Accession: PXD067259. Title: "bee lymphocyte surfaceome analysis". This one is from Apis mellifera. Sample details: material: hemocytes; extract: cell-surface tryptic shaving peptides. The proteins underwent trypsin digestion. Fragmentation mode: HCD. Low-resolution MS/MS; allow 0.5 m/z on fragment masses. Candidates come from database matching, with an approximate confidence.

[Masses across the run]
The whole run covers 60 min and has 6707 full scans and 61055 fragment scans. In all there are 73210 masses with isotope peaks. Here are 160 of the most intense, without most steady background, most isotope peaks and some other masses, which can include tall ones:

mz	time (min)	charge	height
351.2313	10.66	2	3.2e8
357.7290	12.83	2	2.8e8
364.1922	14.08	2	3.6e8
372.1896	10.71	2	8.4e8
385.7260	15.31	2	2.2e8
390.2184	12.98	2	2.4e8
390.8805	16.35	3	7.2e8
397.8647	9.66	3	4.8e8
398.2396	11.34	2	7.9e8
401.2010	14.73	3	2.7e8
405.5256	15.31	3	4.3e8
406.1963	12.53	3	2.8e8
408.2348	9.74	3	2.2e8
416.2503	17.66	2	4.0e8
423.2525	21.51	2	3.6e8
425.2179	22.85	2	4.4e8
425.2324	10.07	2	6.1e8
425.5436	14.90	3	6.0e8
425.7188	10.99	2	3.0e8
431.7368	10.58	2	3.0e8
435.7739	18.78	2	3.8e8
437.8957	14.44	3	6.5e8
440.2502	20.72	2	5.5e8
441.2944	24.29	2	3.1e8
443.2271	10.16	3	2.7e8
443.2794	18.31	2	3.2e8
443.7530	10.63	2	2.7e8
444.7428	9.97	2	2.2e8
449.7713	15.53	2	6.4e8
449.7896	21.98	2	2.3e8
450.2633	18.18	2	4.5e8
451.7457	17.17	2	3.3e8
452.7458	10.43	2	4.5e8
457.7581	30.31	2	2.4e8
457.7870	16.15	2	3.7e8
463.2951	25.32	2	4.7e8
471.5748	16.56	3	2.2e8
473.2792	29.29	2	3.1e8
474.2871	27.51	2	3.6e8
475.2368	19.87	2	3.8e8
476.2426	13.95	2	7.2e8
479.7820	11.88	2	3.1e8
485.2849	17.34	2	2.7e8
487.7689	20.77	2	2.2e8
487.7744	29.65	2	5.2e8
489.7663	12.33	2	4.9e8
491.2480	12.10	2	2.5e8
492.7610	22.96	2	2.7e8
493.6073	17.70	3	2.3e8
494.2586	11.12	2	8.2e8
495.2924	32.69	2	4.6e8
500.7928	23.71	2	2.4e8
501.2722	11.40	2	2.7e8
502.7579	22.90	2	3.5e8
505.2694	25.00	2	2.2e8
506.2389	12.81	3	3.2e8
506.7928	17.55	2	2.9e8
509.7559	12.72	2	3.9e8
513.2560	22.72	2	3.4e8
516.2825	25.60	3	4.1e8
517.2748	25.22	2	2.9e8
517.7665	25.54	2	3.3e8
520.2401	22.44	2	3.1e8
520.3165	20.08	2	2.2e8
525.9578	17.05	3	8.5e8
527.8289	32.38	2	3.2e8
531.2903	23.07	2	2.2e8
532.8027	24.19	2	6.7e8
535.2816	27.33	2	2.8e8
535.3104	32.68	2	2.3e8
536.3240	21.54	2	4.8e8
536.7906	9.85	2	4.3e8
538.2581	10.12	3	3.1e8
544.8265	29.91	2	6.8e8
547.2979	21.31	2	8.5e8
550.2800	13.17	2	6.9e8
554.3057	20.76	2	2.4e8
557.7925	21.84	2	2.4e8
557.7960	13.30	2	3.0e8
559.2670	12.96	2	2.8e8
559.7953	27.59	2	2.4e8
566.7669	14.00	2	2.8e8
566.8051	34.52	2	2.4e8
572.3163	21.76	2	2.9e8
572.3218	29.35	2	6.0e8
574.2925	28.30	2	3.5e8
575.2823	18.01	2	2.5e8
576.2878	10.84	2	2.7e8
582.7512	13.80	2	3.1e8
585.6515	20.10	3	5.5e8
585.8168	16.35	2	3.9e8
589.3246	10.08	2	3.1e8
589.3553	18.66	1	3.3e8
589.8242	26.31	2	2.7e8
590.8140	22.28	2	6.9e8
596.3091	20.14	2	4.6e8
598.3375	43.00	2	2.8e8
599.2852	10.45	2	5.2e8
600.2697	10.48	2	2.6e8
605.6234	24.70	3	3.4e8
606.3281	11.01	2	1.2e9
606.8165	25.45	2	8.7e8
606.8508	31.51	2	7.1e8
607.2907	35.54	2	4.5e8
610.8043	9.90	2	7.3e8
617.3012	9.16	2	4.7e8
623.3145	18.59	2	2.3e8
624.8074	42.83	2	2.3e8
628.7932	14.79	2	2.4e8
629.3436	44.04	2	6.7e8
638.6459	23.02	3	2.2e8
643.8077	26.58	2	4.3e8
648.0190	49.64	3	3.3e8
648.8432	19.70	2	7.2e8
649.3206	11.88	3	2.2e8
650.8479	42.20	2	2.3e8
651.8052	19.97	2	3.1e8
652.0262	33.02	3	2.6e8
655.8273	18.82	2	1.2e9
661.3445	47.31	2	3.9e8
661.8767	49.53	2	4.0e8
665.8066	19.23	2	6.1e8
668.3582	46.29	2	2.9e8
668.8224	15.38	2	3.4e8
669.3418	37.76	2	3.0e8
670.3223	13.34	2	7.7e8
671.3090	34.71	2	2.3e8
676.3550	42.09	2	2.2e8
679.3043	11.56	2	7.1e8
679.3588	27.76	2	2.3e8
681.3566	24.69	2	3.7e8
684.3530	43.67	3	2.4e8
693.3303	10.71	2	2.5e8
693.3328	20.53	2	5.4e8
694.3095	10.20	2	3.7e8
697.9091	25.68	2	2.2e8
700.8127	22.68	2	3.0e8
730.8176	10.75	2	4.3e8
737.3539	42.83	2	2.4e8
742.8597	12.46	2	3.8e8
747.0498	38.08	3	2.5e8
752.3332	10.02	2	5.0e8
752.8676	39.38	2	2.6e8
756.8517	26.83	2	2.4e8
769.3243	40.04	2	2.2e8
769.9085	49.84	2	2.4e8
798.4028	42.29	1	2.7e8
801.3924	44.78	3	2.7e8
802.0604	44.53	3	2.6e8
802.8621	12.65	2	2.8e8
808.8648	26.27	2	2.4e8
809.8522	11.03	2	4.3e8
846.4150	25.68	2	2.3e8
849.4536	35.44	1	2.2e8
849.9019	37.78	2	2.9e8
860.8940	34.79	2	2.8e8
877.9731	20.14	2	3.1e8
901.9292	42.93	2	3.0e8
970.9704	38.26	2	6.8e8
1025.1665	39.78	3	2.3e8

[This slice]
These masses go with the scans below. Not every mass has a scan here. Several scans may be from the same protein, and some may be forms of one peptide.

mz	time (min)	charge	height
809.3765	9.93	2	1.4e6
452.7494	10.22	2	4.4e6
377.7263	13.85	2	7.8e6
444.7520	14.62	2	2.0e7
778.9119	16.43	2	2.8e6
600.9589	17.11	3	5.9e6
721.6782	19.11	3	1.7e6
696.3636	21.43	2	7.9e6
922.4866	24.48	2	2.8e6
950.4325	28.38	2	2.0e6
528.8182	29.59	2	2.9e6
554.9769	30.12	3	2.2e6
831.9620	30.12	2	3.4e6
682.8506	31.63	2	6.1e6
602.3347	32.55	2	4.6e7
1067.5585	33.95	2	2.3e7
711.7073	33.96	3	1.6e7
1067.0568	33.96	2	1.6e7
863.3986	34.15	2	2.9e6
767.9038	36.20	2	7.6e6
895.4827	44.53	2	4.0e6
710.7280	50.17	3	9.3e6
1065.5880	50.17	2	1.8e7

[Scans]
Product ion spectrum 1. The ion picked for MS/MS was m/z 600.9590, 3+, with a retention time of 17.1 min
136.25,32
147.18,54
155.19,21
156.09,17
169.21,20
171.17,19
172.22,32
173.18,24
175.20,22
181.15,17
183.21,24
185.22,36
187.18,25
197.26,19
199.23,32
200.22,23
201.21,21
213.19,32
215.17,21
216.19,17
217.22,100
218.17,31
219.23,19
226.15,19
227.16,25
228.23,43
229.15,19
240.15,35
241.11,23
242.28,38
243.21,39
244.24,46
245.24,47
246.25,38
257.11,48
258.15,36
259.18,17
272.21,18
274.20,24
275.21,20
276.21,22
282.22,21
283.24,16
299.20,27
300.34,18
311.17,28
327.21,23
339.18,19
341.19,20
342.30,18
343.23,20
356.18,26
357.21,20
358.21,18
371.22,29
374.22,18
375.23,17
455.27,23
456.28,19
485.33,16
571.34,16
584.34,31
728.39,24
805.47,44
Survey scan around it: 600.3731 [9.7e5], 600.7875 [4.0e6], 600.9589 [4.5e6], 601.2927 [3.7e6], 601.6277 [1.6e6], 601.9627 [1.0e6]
Suggested sequence: unknown

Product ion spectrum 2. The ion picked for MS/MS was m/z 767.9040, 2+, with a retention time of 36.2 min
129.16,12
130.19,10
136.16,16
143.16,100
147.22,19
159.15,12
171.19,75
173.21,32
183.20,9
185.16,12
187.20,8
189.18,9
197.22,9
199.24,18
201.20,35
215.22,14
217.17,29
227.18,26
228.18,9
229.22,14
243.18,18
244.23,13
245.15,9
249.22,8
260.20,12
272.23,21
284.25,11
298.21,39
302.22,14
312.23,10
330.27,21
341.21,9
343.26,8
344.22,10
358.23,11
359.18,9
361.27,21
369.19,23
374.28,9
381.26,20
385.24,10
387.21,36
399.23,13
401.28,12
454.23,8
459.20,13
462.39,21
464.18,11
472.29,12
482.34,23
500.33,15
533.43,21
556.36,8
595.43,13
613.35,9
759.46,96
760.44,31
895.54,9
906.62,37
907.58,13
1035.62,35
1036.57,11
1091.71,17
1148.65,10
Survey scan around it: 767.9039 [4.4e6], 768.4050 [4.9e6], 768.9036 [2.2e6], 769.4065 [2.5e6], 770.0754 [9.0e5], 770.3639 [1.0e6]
Suggested sequence: AVTDIEFPEATTIK
Match confidence: secure, 99%
Assignments:
mz,ion
129.16,y1-18
143.16,a2
147.22,y1
171.19,b2
260.20,y2
272.23,b3
343.26,y3-18
361.27,y3
369.19,b4-18
387.21,b4
462.39,y4
472.29,a5
482.34,b5-18
500.33,b5
533.43,y5
759.46,y7
760.44,y7 M+1
906.62,y8
907.58,y8 M+1
1035.62,y9
1036.57,y9 M+1
1148.65,y10

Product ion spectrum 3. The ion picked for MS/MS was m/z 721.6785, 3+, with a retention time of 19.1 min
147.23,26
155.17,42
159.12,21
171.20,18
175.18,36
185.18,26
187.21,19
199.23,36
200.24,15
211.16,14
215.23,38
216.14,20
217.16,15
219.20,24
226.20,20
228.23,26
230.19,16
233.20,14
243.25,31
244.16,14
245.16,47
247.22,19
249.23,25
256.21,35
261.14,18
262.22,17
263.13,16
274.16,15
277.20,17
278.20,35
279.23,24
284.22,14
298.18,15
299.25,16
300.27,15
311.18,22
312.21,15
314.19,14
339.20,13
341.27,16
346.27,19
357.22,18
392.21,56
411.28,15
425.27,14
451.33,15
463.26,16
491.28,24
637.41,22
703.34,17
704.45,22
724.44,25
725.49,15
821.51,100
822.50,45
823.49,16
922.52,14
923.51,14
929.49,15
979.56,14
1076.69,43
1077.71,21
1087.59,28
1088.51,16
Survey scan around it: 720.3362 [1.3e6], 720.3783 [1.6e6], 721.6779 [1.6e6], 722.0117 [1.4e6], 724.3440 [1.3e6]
Suggested sequence: KPGEGEESDGTPGTPSSVYLR
Match confidence: secure, 99%
Assignments:
mz,ion
175.18,y1
226.20,b2
411.28,y7^2
451.33,y3
637.41,y5
724.44,y6
725.49,y6 M+1
821.51,y7
822.50,y7 M+1
922.52,y8
929.49,b9 or b19-18^2
979.56,y9
1076.69,y10
1077.71,y10 M+1
1087.59,b11
1088.51,b11 M+1

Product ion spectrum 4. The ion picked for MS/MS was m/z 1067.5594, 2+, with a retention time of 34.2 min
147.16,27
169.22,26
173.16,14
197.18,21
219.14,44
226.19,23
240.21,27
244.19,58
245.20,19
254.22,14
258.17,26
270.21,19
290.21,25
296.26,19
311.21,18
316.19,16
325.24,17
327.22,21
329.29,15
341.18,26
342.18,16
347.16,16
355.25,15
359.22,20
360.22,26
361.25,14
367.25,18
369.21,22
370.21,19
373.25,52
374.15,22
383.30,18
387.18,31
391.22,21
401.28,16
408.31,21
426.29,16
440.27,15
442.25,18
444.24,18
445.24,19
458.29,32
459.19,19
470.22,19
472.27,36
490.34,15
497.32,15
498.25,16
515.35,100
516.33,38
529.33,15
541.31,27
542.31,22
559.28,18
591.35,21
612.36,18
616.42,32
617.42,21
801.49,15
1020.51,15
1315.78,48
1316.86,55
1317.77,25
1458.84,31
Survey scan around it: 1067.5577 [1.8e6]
Suggested sequence: FAATVSVAAPVVSSTETPAAEK via the M+1 peak
Match confidence: probable, 90%
Assignments:
mz,ion
147.16,y1
219.14,b2
258.17,y2-18
290.21,b3
329.29,y3-18
347.16,y3
373.25,b4-18
391.22,b4
401.28,y4-17
472.27,b5-18
490.34,b5
497.32,y5-18
498.25,y5-17
515.35,y5
516.33,y5 M+1
559.28,b6-18
616.42,y6
1020.51,y10
1315.78,y13

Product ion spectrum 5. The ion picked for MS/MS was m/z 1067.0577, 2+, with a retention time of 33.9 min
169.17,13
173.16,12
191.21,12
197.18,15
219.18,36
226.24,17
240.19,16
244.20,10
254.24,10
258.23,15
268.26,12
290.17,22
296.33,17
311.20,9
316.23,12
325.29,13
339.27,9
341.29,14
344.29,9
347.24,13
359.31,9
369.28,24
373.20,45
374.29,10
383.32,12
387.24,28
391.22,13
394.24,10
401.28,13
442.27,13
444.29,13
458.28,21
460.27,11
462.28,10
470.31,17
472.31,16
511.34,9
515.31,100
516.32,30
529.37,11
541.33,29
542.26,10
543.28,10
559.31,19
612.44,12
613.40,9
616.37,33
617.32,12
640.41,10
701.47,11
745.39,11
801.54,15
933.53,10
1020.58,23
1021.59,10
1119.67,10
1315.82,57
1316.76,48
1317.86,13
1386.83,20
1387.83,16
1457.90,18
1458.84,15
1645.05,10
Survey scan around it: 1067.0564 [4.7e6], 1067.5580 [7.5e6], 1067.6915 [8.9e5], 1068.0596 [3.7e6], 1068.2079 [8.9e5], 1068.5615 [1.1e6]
Suggested sequence: FAATVSVAAPVVSSTETPAAEK
Match confidence: secure, 99%
Assignments:
mz,ion
191.21,a2
219.18,b2
258.23,y2-18
290.17,b3
347.24,y3
373.20,b4-18
374.29,b4-18 M+1
391.22,b4
401.28,y4-17
462.28,a5
472.31,b5-18
515.31,y5
516.32,y5 M+1
559.31,b6-18
616.37,y6
617.32,y6 M+1
745.39,y7
933.53,y9
1020.58,y10
1021.59,y10 M+1
1119.67,y11
1315.82,y13
1316.76,y13 M+1
1386.83,y14
1387.83,y14 M+1
1457.90,y15
1458.84,y15 M+1

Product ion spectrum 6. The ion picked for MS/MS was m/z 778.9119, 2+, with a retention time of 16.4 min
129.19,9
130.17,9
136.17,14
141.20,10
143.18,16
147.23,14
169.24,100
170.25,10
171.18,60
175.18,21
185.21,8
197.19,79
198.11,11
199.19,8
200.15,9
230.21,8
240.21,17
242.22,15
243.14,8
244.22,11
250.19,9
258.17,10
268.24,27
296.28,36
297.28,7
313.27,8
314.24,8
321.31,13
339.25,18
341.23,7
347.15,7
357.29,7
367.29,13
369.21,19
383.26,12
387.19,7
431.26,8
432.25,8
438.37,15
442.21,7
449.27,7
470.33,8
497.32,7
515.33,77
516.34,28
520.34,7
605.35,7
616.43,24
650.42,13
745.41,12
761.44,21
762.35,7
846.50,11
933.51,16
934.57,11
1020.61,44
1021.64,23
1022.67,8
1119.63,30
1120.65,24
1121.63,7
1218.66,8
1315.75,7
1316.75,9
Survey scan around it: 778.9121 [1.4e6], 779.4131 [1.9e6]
Relative to scan 5, the neutral mass is about 576.29 Da lighter. Shared peaks include that scan's y3, y5, y6, y7, y9, y10, y11 and y13.
Suggested sequence: VAAPVVSSTETPAAEK
Match confidence: secure, 99%
Assignments:
mz,ion
129.19,y1-18
143.18,a2
147.23,y1
171.18,b2
242.22,b3
258.17,y2-18
321.31,b4-18
339.25,b4
347.15,y3
438.37,b5
497.32,y5-18
515.33,y5
516.34,y5 M+1
520.34,b6-17
616.43,y6
745.41,y7
846.50,y8
933.51,y9
934.57,y9 M+1
1020.61,y10
1021.64,y10 M+1
1119.63,y11
1120.65,y11 M+1
1218.66,y12
1315.75,y13

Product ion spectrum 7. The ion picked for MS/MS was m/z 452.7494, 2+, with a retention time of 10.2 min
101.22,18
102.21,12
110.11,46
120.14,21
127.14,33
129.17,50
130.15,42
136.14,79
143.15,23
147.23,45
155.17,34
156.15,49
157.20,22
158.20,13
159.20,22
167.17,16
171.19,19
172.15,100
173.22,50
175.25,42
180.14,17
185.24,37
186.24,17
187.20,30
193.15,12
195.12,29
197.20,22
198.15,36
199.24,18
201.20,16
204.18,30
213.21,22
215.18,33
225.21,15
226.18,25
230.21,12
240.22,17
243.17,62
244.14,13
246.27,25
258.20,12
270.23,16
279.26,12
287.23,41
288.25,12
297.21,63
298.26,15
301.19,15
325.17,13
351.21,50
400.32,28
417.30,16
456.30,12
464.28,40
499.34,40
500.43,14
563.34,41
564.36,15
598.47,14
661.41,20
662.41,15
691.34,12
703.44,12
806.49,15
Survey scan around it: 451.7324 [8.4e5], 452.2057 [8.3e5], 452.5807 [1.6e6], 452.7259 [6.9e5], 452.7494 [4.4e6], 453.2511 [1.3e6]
Suggested sequence: GNAVVLM(+15.99)GK
Match confidence: secure, 99%
Assignments:
mz,ion
129.17,y1-18
147.23,y1
172.15,b2
204.18,y2
215.18,a3
225.21,b3-18
226.18,b3-17
243.17,b3
325.17,b4-17
351.21,y3
464.28,y4
563.34,y5
564.36,y5 M+1
662.41,y6

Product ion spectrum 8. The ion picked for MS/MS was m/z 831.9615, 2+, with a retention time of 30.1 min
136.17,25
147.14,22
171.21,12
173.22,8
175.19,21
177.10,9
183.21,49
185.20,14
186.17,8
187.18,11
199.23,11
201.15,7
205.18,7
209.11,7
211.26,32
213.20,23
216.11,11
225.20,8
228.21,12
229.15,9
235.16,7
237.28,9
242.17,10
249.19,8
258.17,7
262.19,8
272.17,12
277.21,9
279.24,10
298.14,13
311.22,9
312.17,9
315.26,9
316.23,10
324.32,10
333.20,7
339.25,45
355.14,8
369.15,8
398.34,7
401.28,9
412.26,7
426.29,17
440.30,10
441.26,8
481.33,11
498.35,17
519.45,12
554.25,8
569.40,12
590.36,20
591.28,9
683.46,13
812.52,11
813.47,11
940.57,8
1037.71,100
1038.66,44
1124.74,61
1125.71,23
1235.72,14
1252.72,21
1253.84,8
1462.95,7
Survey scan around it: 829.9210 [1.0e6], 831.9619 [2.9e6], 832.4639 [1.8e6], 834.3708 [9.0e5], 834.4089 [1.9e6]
Suggested sequence: VTPLQSPGAENAPLIR
Match confidence: secure, 99%
Assignments:
mz,ion
173.22,a2
175.19,y1
183.21,b2-18
201.15,b2
298.14,b3
401.28,y3
481.33,y4-17
498.35,y4
519.45,y10^2
569.40,y5
683.46,y6
812.52,y7
940.57,y9
1037.71,y10
1038.66,y10 M+1
1124.74,y11
1125.71,y11 M+1
1235.72,y12-17
1252.72,y12
1253.84,y12 M+1
1462.95,y14

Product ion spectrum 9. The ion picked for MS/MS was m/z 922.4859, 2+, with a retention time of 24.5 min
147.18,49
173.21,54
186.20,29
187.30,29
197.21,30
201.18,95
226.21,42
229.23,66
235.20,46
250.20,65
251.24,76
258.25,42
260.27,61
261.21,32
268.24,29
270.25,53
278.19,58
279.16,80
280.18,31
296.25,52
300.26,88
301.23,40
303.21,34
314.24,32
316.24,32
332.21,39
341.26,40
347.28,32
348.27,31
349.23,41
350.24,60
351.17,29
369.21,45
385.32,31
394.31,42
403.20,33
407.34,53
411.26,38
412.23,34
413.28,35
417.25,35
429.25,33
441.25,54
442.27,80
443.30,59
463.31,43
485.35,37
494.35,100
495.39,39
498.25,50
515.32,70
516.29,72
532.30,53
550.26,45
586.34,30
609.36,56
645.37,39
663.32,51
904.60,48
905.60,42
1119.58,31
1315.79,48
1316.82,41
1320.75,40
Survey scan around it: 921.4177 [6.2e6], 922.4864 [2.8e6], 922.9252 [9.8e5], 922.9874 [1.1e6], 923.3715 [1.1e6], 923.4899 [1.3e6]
Against scan 6, the neutral mass is about 287.15 Da heavier. Shared peaks include that scan's y1, y3, y5, y11 and y13.
Suggested sequence: TVSVAAPVVSSTETPAAEK
Match confidence: probable, 85%
Assignments:
mz,ion
147.18,y1
173.21,a2
201.18,b2
260.27,a3
270.25,b3-18
347.28,y3
369.21,b4-18
515.32,y5
1119.58,y11
1315.79,y13
1316.82,y13 M+1

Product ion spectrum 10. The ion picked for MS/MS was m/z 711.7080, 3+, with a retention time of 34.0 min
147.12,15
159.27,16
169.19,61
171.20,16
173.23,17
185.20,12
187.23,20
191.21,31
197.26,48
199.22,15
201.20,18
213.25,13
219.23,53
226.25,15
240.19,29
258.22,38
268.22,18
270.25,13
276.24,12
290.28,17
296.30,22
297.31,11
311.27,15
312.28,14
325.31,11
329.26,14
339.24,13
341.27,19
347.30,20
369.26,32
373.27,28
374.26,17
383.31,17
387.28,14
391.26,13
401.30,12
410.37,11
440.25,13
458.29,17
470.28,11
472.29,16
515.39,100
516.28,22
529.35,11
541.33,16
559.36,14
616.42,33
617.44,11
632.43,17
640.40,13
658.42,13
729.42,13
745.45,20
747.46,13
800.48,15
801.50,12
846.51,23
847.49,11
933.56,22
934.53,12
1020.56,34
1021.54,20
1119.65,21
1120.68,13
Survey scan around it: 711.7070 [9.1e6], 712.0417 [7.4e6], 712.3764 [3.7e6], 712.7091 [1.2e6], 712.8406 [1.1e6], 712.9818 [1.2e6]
The same neutral mass as scan 5, in a different charge state and at about the same time. Recurring here: that scan's b4, y3, y5, y6, y7, y9, y10 and y11.
Suggested sequence: FAATVSVAAPVVSSTETPAAEK
Match confidence: secure, 99%
Assignments:
mz,ion
147.12,y1
191.21,a2
201.20,b2-18
219.23,b2
258.22,y5^2 or y2-18
276.24,y2
290.28,b3
329.26,y3-18
347.30,y3
373.27,b4-18 or y7^2
391.26,b4
401.30,y4-17
515.39,y5
516.28,y5 M+1
559.36,b6-18
616.42,y6
617.44,y6 M+1
658.42,y13^2 or b7-18
729.42,y15^2 or b8-18
745.45,y7
747.46,b8
800.48,b9-18
846.51,y8
847.49,y8 M+1
933.56,y9
934.53,y9 M+1
1020.56,y10
1021.54,y10 M+1
1119.65,y11
1120.68,y11 M+1

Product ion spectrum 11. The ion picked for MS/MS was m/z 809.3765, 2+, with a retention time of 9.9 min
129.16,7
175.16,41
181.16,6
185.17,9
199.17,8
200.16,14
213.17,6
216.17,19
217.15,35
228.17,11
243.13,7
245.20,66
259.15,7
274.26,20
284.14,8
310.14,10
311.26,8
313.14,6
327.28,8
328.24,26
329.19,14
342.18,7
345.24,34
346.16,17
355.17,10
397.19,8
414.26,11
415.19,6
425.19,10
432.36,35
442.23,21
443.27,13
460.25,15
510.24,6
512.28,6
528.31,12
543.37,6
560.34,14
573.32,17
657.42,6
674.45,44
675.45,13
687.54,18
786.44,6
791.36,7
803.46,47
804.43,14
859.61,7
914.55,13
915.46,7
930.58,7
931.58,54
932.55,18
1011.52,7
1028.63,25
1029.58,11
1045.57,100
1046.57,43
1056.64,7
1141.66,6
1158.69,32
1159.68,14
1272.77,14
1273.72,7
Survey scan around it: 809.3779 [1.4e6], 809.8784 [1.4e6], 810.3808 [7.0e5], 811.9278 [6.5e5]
Suggested sequence: DETNLNQENQSAVR
Match confidence: secure, 99%
Assignments:
mz,ion
175.16,y1
217.15,a2
245.20,b2
274.26,y2
327.28,y3-18
328.24,y3-17 or b3-18
345.24,y3
346.16,b3
414.26,y4-18
432.36,y4
442.23,b4-18
460.25,b4
543.37,y5-17
560.34,y5
573.32,b5
657.42,y6-17
674.45,y6
675.45,y6 M+1
687.54,y12^2 or b6
786.44,y7-17
803.46,y7
804.43,y7 M+1
914.55,y8-17
915.46,y8-17 M+1
931.58,y8
932.55,y8 M+1
1028.63,y9-17
1029.58,y9-17 M+1
1045.57,y9
1046.57,y9 M+1
1141.66,y10-17
1158.69,y10
1159.68,y10 M+1
1272.77,y11

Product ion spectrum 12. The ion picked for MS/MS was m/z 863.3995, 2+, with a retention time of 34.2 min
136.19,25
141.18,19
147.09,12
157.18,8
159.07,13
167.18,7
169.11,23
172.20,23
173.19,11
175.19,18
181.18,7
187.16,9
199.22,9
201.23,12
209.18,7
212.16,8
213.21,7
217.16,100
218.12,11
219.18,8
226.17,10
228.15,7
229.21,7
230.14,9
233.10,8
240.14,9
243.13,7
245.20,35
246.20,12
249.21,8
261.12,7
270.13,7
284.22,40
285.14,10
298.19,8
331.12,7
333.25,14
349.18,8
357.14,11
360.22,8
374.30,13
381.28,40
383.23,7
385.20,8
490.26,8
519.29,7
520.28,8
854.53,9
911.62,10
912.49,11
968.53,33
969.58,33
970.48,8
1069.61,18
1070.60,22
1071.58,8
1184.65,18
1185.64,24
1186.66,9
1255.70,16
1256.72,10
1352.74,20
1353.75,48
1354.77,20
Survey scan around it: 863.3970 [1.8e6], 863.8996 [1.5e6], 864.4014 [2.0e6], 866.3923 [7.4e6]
Suggested sequence: MLEPADTGGSTFWGTR
Match confidence: secure, 99%
Assignments:
mz,ion
157.18,y1-18
159.07,W immonium
175.19,y1
217.16,a2
228.15,b2-17
245.20,b2
333.25,y3
374.30,b3
519.29,y4
911.62,y8
968.53,y9
1069.61,y10
1184.65,y11
1255.70,y12
1256.72,y12 M+1
1352.74,y13

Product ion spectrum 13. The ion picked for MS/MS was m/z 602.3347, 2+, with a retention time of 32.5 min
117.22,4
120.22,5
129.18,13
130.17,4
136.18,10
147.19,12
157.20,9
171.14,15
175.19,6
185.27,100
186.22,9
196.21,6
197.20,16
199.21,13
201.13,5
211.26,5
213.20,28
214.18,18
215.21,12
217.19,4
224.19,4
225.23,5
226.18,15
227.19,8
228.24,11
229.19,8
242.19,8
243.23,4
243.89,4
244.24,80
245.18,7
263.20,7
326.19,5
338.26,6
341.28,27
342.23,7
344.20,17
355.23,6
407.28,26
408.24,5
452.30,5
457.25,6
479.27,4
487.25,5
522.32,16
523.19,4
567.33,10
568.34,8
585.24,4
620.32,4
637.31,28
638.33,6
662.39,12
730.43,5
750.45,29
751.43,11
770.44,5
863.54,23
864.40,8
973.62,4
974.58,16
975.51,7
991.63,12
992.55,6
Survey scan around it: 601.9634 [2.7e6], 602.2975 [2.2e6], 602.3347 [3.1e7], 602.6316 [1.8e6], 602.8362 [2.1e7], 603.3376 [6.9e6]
Suggested sequence: LVQLLDDYPK
Match confidence: secure, 99%
Assignments:
mz,ion
129.18,y1-18
136.18,Y immonium
147.19,y1
185.27,a2
196.21,b2-17
213.20,b2
226.18,y2-18
244.24,y2
341.28,b3
407.28,y3
408.24,y3 M+1
522.32,y4
523.19,y4 M+1
567.33,b5
620.32,y5-17
637.31,y5
638.33,y5 M+1
750.45,y6
751.43,y6 M+1
863.54,y7
864.40,y7 M+1
973.62,y8-18
974.58,y8-17
975.51,y8-17 M+1
991.63,y8
992.55,y8 M+1

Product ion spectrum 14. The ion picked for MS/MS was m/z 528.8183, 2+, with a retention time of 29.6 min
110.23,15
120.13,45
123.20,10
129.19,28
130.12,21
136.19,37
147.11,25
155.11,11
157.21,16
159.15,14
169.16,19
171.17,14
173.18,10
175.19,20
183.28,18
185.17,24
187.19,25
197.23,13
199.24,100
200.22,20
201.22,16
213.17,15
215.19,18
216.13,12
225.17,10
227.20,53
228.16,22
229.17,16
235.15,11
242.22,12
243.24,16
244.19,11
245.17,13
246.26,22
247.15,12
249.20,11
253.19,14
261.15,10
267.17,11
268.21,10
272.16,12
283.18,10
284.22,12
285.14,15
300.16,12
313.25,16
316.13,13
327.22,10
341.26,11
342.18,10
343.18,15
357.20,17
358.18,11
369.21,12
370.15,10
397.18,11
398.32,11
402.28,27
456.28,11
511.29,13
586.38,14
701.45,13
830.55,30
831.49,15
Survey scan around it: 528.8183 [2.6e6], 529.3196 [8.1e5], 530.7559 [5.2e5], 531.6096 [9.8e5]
Suggested sequence: LLEDAIGVVK
Match confidence: secure, 99%
Assignments:
mz,ion
147.11,y1
199.24,a2
227.20,b2
246.26,y2
327.22,y3-18
402.28,y4
586.38,y6
701.45,y7
830.55,y8
831.49,y8 M+1

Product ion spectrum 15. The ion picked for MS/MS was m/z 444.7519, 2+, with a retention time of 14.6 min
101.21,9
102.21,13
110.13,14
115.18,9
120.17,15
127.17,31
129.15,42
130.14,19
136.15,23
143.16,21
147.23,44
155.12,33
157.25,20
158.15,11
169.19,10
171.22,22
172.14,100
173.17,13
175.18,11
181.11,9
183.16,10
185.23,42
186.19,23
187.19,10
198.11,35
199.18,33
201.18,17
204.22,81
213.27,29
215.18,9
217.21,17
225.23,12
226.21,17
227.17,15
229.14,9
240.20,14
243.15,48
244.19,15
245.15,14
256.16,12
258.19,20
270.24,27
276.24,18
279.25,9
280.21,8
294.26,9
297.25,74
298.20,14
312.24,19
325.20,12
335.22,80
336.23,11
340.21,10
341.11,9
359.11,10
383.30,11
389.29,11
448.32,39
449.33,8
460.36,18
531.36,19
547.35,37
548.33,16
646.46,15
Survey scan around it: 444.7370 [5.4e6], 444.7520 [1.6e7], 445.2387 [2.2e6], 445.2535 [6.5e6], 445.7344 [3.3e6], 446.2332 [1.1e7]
Relative to scan 7, this peptide measures about 16.00 Da lighter. Shared peaks include that scan's b2, b3, y1 and y2. Moved by the same mass: that scan's y3 to 335.22, y4 to 448.32, y5 to 547.35, y6 to 646.46.
Suggested sequence: GNAVVLMGK
Match confidence: secure, 99%
Assignments:
mz,ion
129.15,y1-18
147.23,y1
155.12,b2-17
172.14,b2
204.22,y2
215.18,a3
226.21,b3-17
243.15,b3
325.20,b4-17
335.22,y3
448.32,y4
449.33,y4 M+1
547.35,y5
548.33,y5 M+1
646.46,y6

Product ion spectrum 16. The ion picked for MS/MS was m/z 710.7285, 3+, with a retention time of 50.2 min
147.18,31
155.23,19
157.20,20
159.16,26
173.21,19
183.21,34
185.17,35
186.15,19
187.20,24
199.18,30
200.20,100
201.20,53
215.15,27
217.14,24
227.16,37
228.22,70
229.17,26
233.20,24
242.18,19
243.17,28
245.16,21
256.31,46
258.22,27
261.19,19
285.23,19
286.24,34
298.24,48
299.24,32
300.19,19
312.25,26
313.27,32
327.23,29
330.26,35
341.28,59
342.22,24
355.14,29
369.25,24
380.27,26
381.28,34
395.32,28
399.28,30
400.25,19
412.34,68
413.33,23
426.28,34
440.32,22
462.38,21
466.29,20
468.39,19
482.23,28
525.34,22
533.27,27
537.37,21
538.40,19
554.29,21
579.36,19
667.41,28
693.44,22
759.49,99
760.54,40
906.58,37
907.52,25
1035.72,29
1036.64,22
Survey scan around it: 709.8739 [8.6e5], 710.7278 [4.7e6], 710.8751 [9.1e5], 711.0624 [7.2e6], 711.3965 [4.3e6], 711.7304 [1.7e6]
Compared with scan 2, this peptide measures about 595.37 Da heavier. Shared peaks include that scan's y1, y4, y5, y7, y8 and y9.
Suggested sequence: NLLAIAAVTDIEFPEATTIK
Match confidence: secure, 99%
Assignments:
mz,ion
147.18,y1
200.20,a2
228.22,b2
313.27,a3
341.28,b3
380.27,y7^2
395.32,b4-17
412.34,b4
413.33,b4 M+1
462.38,y4
525.34,b5
533.27,y5
667.41,b7
759.49,y7
760.54,y7 M+1
906.58,y8
907.52,y8 M+1
1035.72,y9
1036.64,y9 M+1

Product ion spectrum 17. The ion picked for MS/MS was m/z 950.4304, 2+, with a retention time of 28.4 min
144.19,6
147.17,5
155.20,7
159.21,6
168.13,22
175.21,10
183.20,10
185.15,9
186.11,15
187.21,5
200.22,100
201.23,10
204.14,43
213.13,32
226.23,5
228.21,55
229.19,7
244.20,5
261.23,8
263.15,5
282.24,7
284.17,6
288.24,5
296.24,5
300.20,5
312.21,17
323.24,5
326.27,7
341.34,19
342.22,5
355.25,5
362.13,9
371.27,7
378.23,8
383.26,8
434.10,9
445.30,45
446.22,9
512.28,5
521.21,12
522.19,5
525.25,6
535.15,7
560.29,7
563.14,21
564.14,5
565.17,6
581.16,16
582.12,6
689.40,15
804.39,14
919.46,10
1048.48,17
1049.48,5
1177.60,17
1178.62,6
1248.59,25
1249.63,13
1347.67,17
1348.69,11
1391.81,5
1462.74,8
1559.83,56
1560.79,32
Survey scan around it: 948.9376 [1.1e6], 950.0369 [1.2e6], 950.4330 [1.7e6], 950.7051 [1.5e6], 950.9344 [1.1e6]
Suggested sequence: NILPDVAEEDDEDGNVR
Match confidence: secure, 99%
Assignments:
mz,ion
175.21,y1
200.22,a2
228.21,b2
323.24,b3-18
341.34,b3
371.27,y3-17
445.30,y4
446.22,y4 M+1
560.29,y5
689.40,y6
804.39,y7
919.46,y8
1048.48,y9
1049.48,y9 M+1
1177.60,y10
1178.62,y10 M+1
1248.59,y11
1249.63,y11 M+1
1347.67,y12
1348.69,y12 M+1
1462.74,y13
1559.83,y14
1560.79,y14 M+1

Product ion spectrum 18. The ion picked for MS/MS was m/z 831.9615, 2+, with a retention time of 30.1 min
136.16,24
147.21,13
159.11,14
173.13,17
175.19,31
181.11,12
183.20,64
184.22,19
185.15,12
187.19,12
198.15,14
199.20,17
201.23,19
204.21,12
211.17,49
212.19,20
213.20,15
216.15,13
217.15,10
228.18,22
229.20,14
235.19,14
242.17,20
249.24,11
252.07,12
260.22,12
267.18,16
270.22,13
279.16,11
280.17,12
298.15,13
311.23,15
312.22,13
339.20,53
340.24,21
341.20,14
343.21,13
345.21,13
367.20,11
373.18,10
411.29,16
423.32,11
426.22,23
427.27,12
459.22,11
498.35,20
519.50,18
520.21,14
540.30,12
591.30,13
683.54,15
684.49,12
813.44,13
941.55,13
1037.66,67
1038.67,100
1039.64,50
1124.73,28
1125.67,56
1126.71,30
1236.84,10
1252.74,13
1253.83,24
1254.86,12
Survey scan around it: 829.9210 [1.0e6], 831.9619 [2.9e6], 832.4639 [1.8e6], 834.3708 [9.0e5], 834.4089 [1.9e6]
Same precursor as scan 8 and at about the same time. The peaks in common include scan 8's b2, b3, y1, y4, y10, y10^2, y11 and y12.
Suggested sequence: VTPLQSPGAENAPLIR
Match confidence: secure, 99%
Assignments:
mz,ion
173.13,a2
175.19,y1
183.20,b2-18
201.23,b2
270.22,a3 or y2-18
280.17,b3-18
298.15,b3
411.29,b4
498.35,y4
519.50,y10^2
683.54,y6 or y13^2
1037.66,y10
1124.73,y11
1252.74,y12

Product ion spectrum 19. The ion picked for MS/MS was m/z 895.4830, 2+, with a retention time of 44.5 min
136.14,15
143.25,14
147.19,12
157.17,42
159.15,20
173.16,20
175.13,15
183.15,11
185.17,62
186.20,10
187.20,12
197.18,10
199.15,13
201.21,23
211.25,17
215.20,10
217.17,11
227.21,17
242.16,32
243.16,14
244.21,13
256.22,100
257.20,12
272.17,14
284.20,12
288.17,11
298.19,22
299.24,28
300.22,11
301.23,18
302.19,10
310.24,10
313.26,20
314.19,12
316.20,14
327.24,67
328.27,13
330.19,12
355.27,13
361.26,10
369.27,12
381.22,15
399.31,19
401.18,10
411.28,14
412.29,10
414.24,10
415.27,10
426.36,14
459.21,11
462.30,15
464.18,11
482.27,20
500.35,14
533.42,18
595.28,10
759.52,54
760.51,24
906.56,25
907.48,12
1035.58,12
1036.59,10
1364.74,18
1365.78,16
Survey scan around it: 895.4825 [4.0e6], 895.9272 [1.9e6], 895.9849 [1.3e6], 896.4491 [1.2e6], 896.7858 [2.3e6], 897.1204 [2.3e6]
Compared with scan 2, the neutral mass is about 255.16 Da heavier. Shared peaks include that scan's y1, y3, y4, y5, y7, y8 and y9. Shifted by that mass: that scan's b2 to 426.36 (b5 here).
Suggested sequence: AIAAVTDIEFPEATTIK
Match confidence: secure, 99%
Assignments:
mz,ion
147.19,y1
157.17,a2
185.17,b2
242.16,y2-18
256.22,b3
299.24,a4
327.24,b4
361.26,y3
426.36,b5
462.30,y4
533.42,y5
759.52,y7
760.51,y7 M+1
906.56,y8
907.48,y8 M+1
1035.58,y9
1364.74,y12
1365.78,y12 M+1

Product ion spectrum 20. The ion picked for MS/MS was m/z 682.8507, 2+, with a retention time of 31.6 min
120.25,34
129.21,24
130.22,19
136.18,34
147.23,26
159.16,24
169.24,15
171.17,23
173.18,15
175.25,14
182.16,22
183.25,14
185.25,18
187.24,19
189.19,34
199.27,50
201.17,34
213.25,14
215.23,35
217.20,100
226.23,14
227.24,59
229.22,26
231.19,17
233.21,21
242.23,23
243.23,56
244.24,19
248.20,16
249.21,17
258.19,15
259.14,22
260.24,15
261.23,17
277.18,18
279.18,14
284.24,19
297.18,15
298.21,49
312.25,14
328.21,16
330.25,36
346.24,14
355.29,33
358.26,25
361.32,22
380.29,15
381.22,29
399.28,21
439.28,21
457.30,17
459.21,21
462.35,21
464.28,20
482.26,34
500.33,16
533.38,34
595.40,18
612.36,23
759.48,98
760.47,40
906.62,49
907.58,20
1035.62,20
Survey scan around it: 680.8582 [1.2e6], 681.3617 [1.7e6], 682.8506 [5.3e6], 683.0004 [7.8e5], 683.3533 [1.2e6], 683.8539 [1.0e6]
Compared with scan 2, this peptide measures about 170.11 Da lighter. Shared peaks include that scan's y1, y2, y3, y4, y5, y7, y8 and y9. Moved by the same mass: that scan's b4 to 217.20 (b2 here), b5 to 330.25 (b3 here).
Suggested sequence: TDIEFPEATTIK
Match confidence: secure, 99%
Assignments:
mz,ion
120.25,F immonium
129.21,y1-18
147.23,y1
189.19,a2
217.20,b2
242.23,y2-18
243.23,y2-17
260.24,y2
312.25,b3-18
330.25,b3
361.32,y3
380.29,y7^2
459.21,b4
462.35,y4
533.38,y5
759.48,y7
760.47,y7 M+1
906.62,y8
907.58,y8 M+1
1035.62,y9

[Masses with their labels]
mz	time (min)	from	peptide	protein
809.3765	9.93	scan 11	DETNLNQENQSAVR	MAP7 domain-containing protein 1 isoform X8 (A0A7M7IG62)
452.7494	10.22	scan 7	GNAVVLM(+15.99)GK	60S acidic ribosomal protein P0 (A0A7M7R7K5)
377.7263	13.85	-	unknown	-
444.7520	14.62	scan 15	GNAVVLMGK	60S acidic ribosomal protein P0 (A0A7M7R7K5)
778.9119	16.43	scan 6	VAAPVVSSTETPAAEK	60S acidic ribosomal protein P0 (A0A7M7R7K5)
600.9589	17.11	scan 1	unknown	-
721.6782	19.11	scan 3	KPGEGEESDGTPGTPSSVYLR	MAP7 domain-containing protein 1 isoform X8 (A0A7M7IG62)
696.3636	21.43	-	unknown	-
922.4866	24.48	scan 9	TVSVAAPVVSSTETPAAEK	60S acidic ribosomal protein P0 (A0A7M7R7K5)
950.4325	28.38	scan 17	NILPDVAEEDDEDGNVR	Vacuolar protein sorting-associated protein 35 (A0A7M7R312)
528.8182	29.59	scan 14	LLEDAIGVVK	Vacuolar protein sorting-associated protein 35 (A0A7M7R312)
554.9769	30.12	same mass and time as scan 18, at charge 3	VTPLQSPGAENAPLIR	MAP7 domain-containing protein 1 isoform X8 (A0A7M7IG62)
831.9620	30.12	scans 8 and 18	VTPLQSPGAENAPLIR	MAP7 domain-containing protein 1 isoform X8 (A0A7M7IG62)
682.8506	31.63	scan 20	TDIEFPEATTIK	60S acidic ribosomal protein P0 (A0A7M7R7K5)
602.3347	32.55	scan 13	LVQLLDDYPK	60S acidic ribosomal protein P0 (A0A7M7R7K5)
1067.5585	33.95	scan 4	FAATVSVAAPVVSSTETPAAEK via the M+1 peak	60S acidic ribosomal protein P0 (A0A7M7R7K5)
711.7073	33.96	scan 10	FAATVSVAAPVVSSTETPAAEK	60S acidic ribosomal protein P0 (A0A7M7R7K5)
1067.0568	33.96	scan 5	FAATVSVAAPVVSSTETPAAEK	60S acidic ribosomal protein P0 (A0A7M7R7K5)
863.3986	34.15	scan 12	MLEPADTGGSTFWGTR	MAP7 domain-containing protein 1 isoform X8 (A0A7M7IG62)
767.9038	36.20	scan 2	AVTDIEFPEATTIK	60S acidic ribosomal protein P0 (A0A7M7R7K5)
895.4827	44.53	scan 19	AIAAVTDIEFPEATTIK	60S acidic ribosomal protein P0 (A0A7M7R7K5)
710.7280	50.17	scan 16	NLLAIAAVTDIEFPEATTIK	60S acidic ribosomal protein P0 (A0A7M7R7K5)
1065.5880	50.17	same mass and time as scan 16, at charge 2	NLLAIAAVTDIEFPEATTIK	60S acidic ribosomal protein P0 (A0A7M7R7K5)

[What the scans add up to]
- Scans 2, 4, 5, 6, 7, 9, 10, 13, 15, 16, 19 and 20: 9 peptides of 60S acidic ribosomal protein P0 (LOC550711, A0A7M7R7K5). These scans cover residues 17-26, 49-57, 247-266 and 275-296 of its 317 residues.
- Scans 3, 8, 11, 12 and 18: 4 peptides of MAP7 domain-containing protein 1 isoform X8 (LOC408685, A0A7M7IG62). These scans cover residues 393-408, 450-470, 713-728 and 791-804 of its 1194 residues.
- Scans 14 and 17: 2 peptides of Vacuolar protein sorting-associated protein 35 (408796, A0A7M7R312). These scans cover residues 360-369 and 504-520 of its 1149 residues.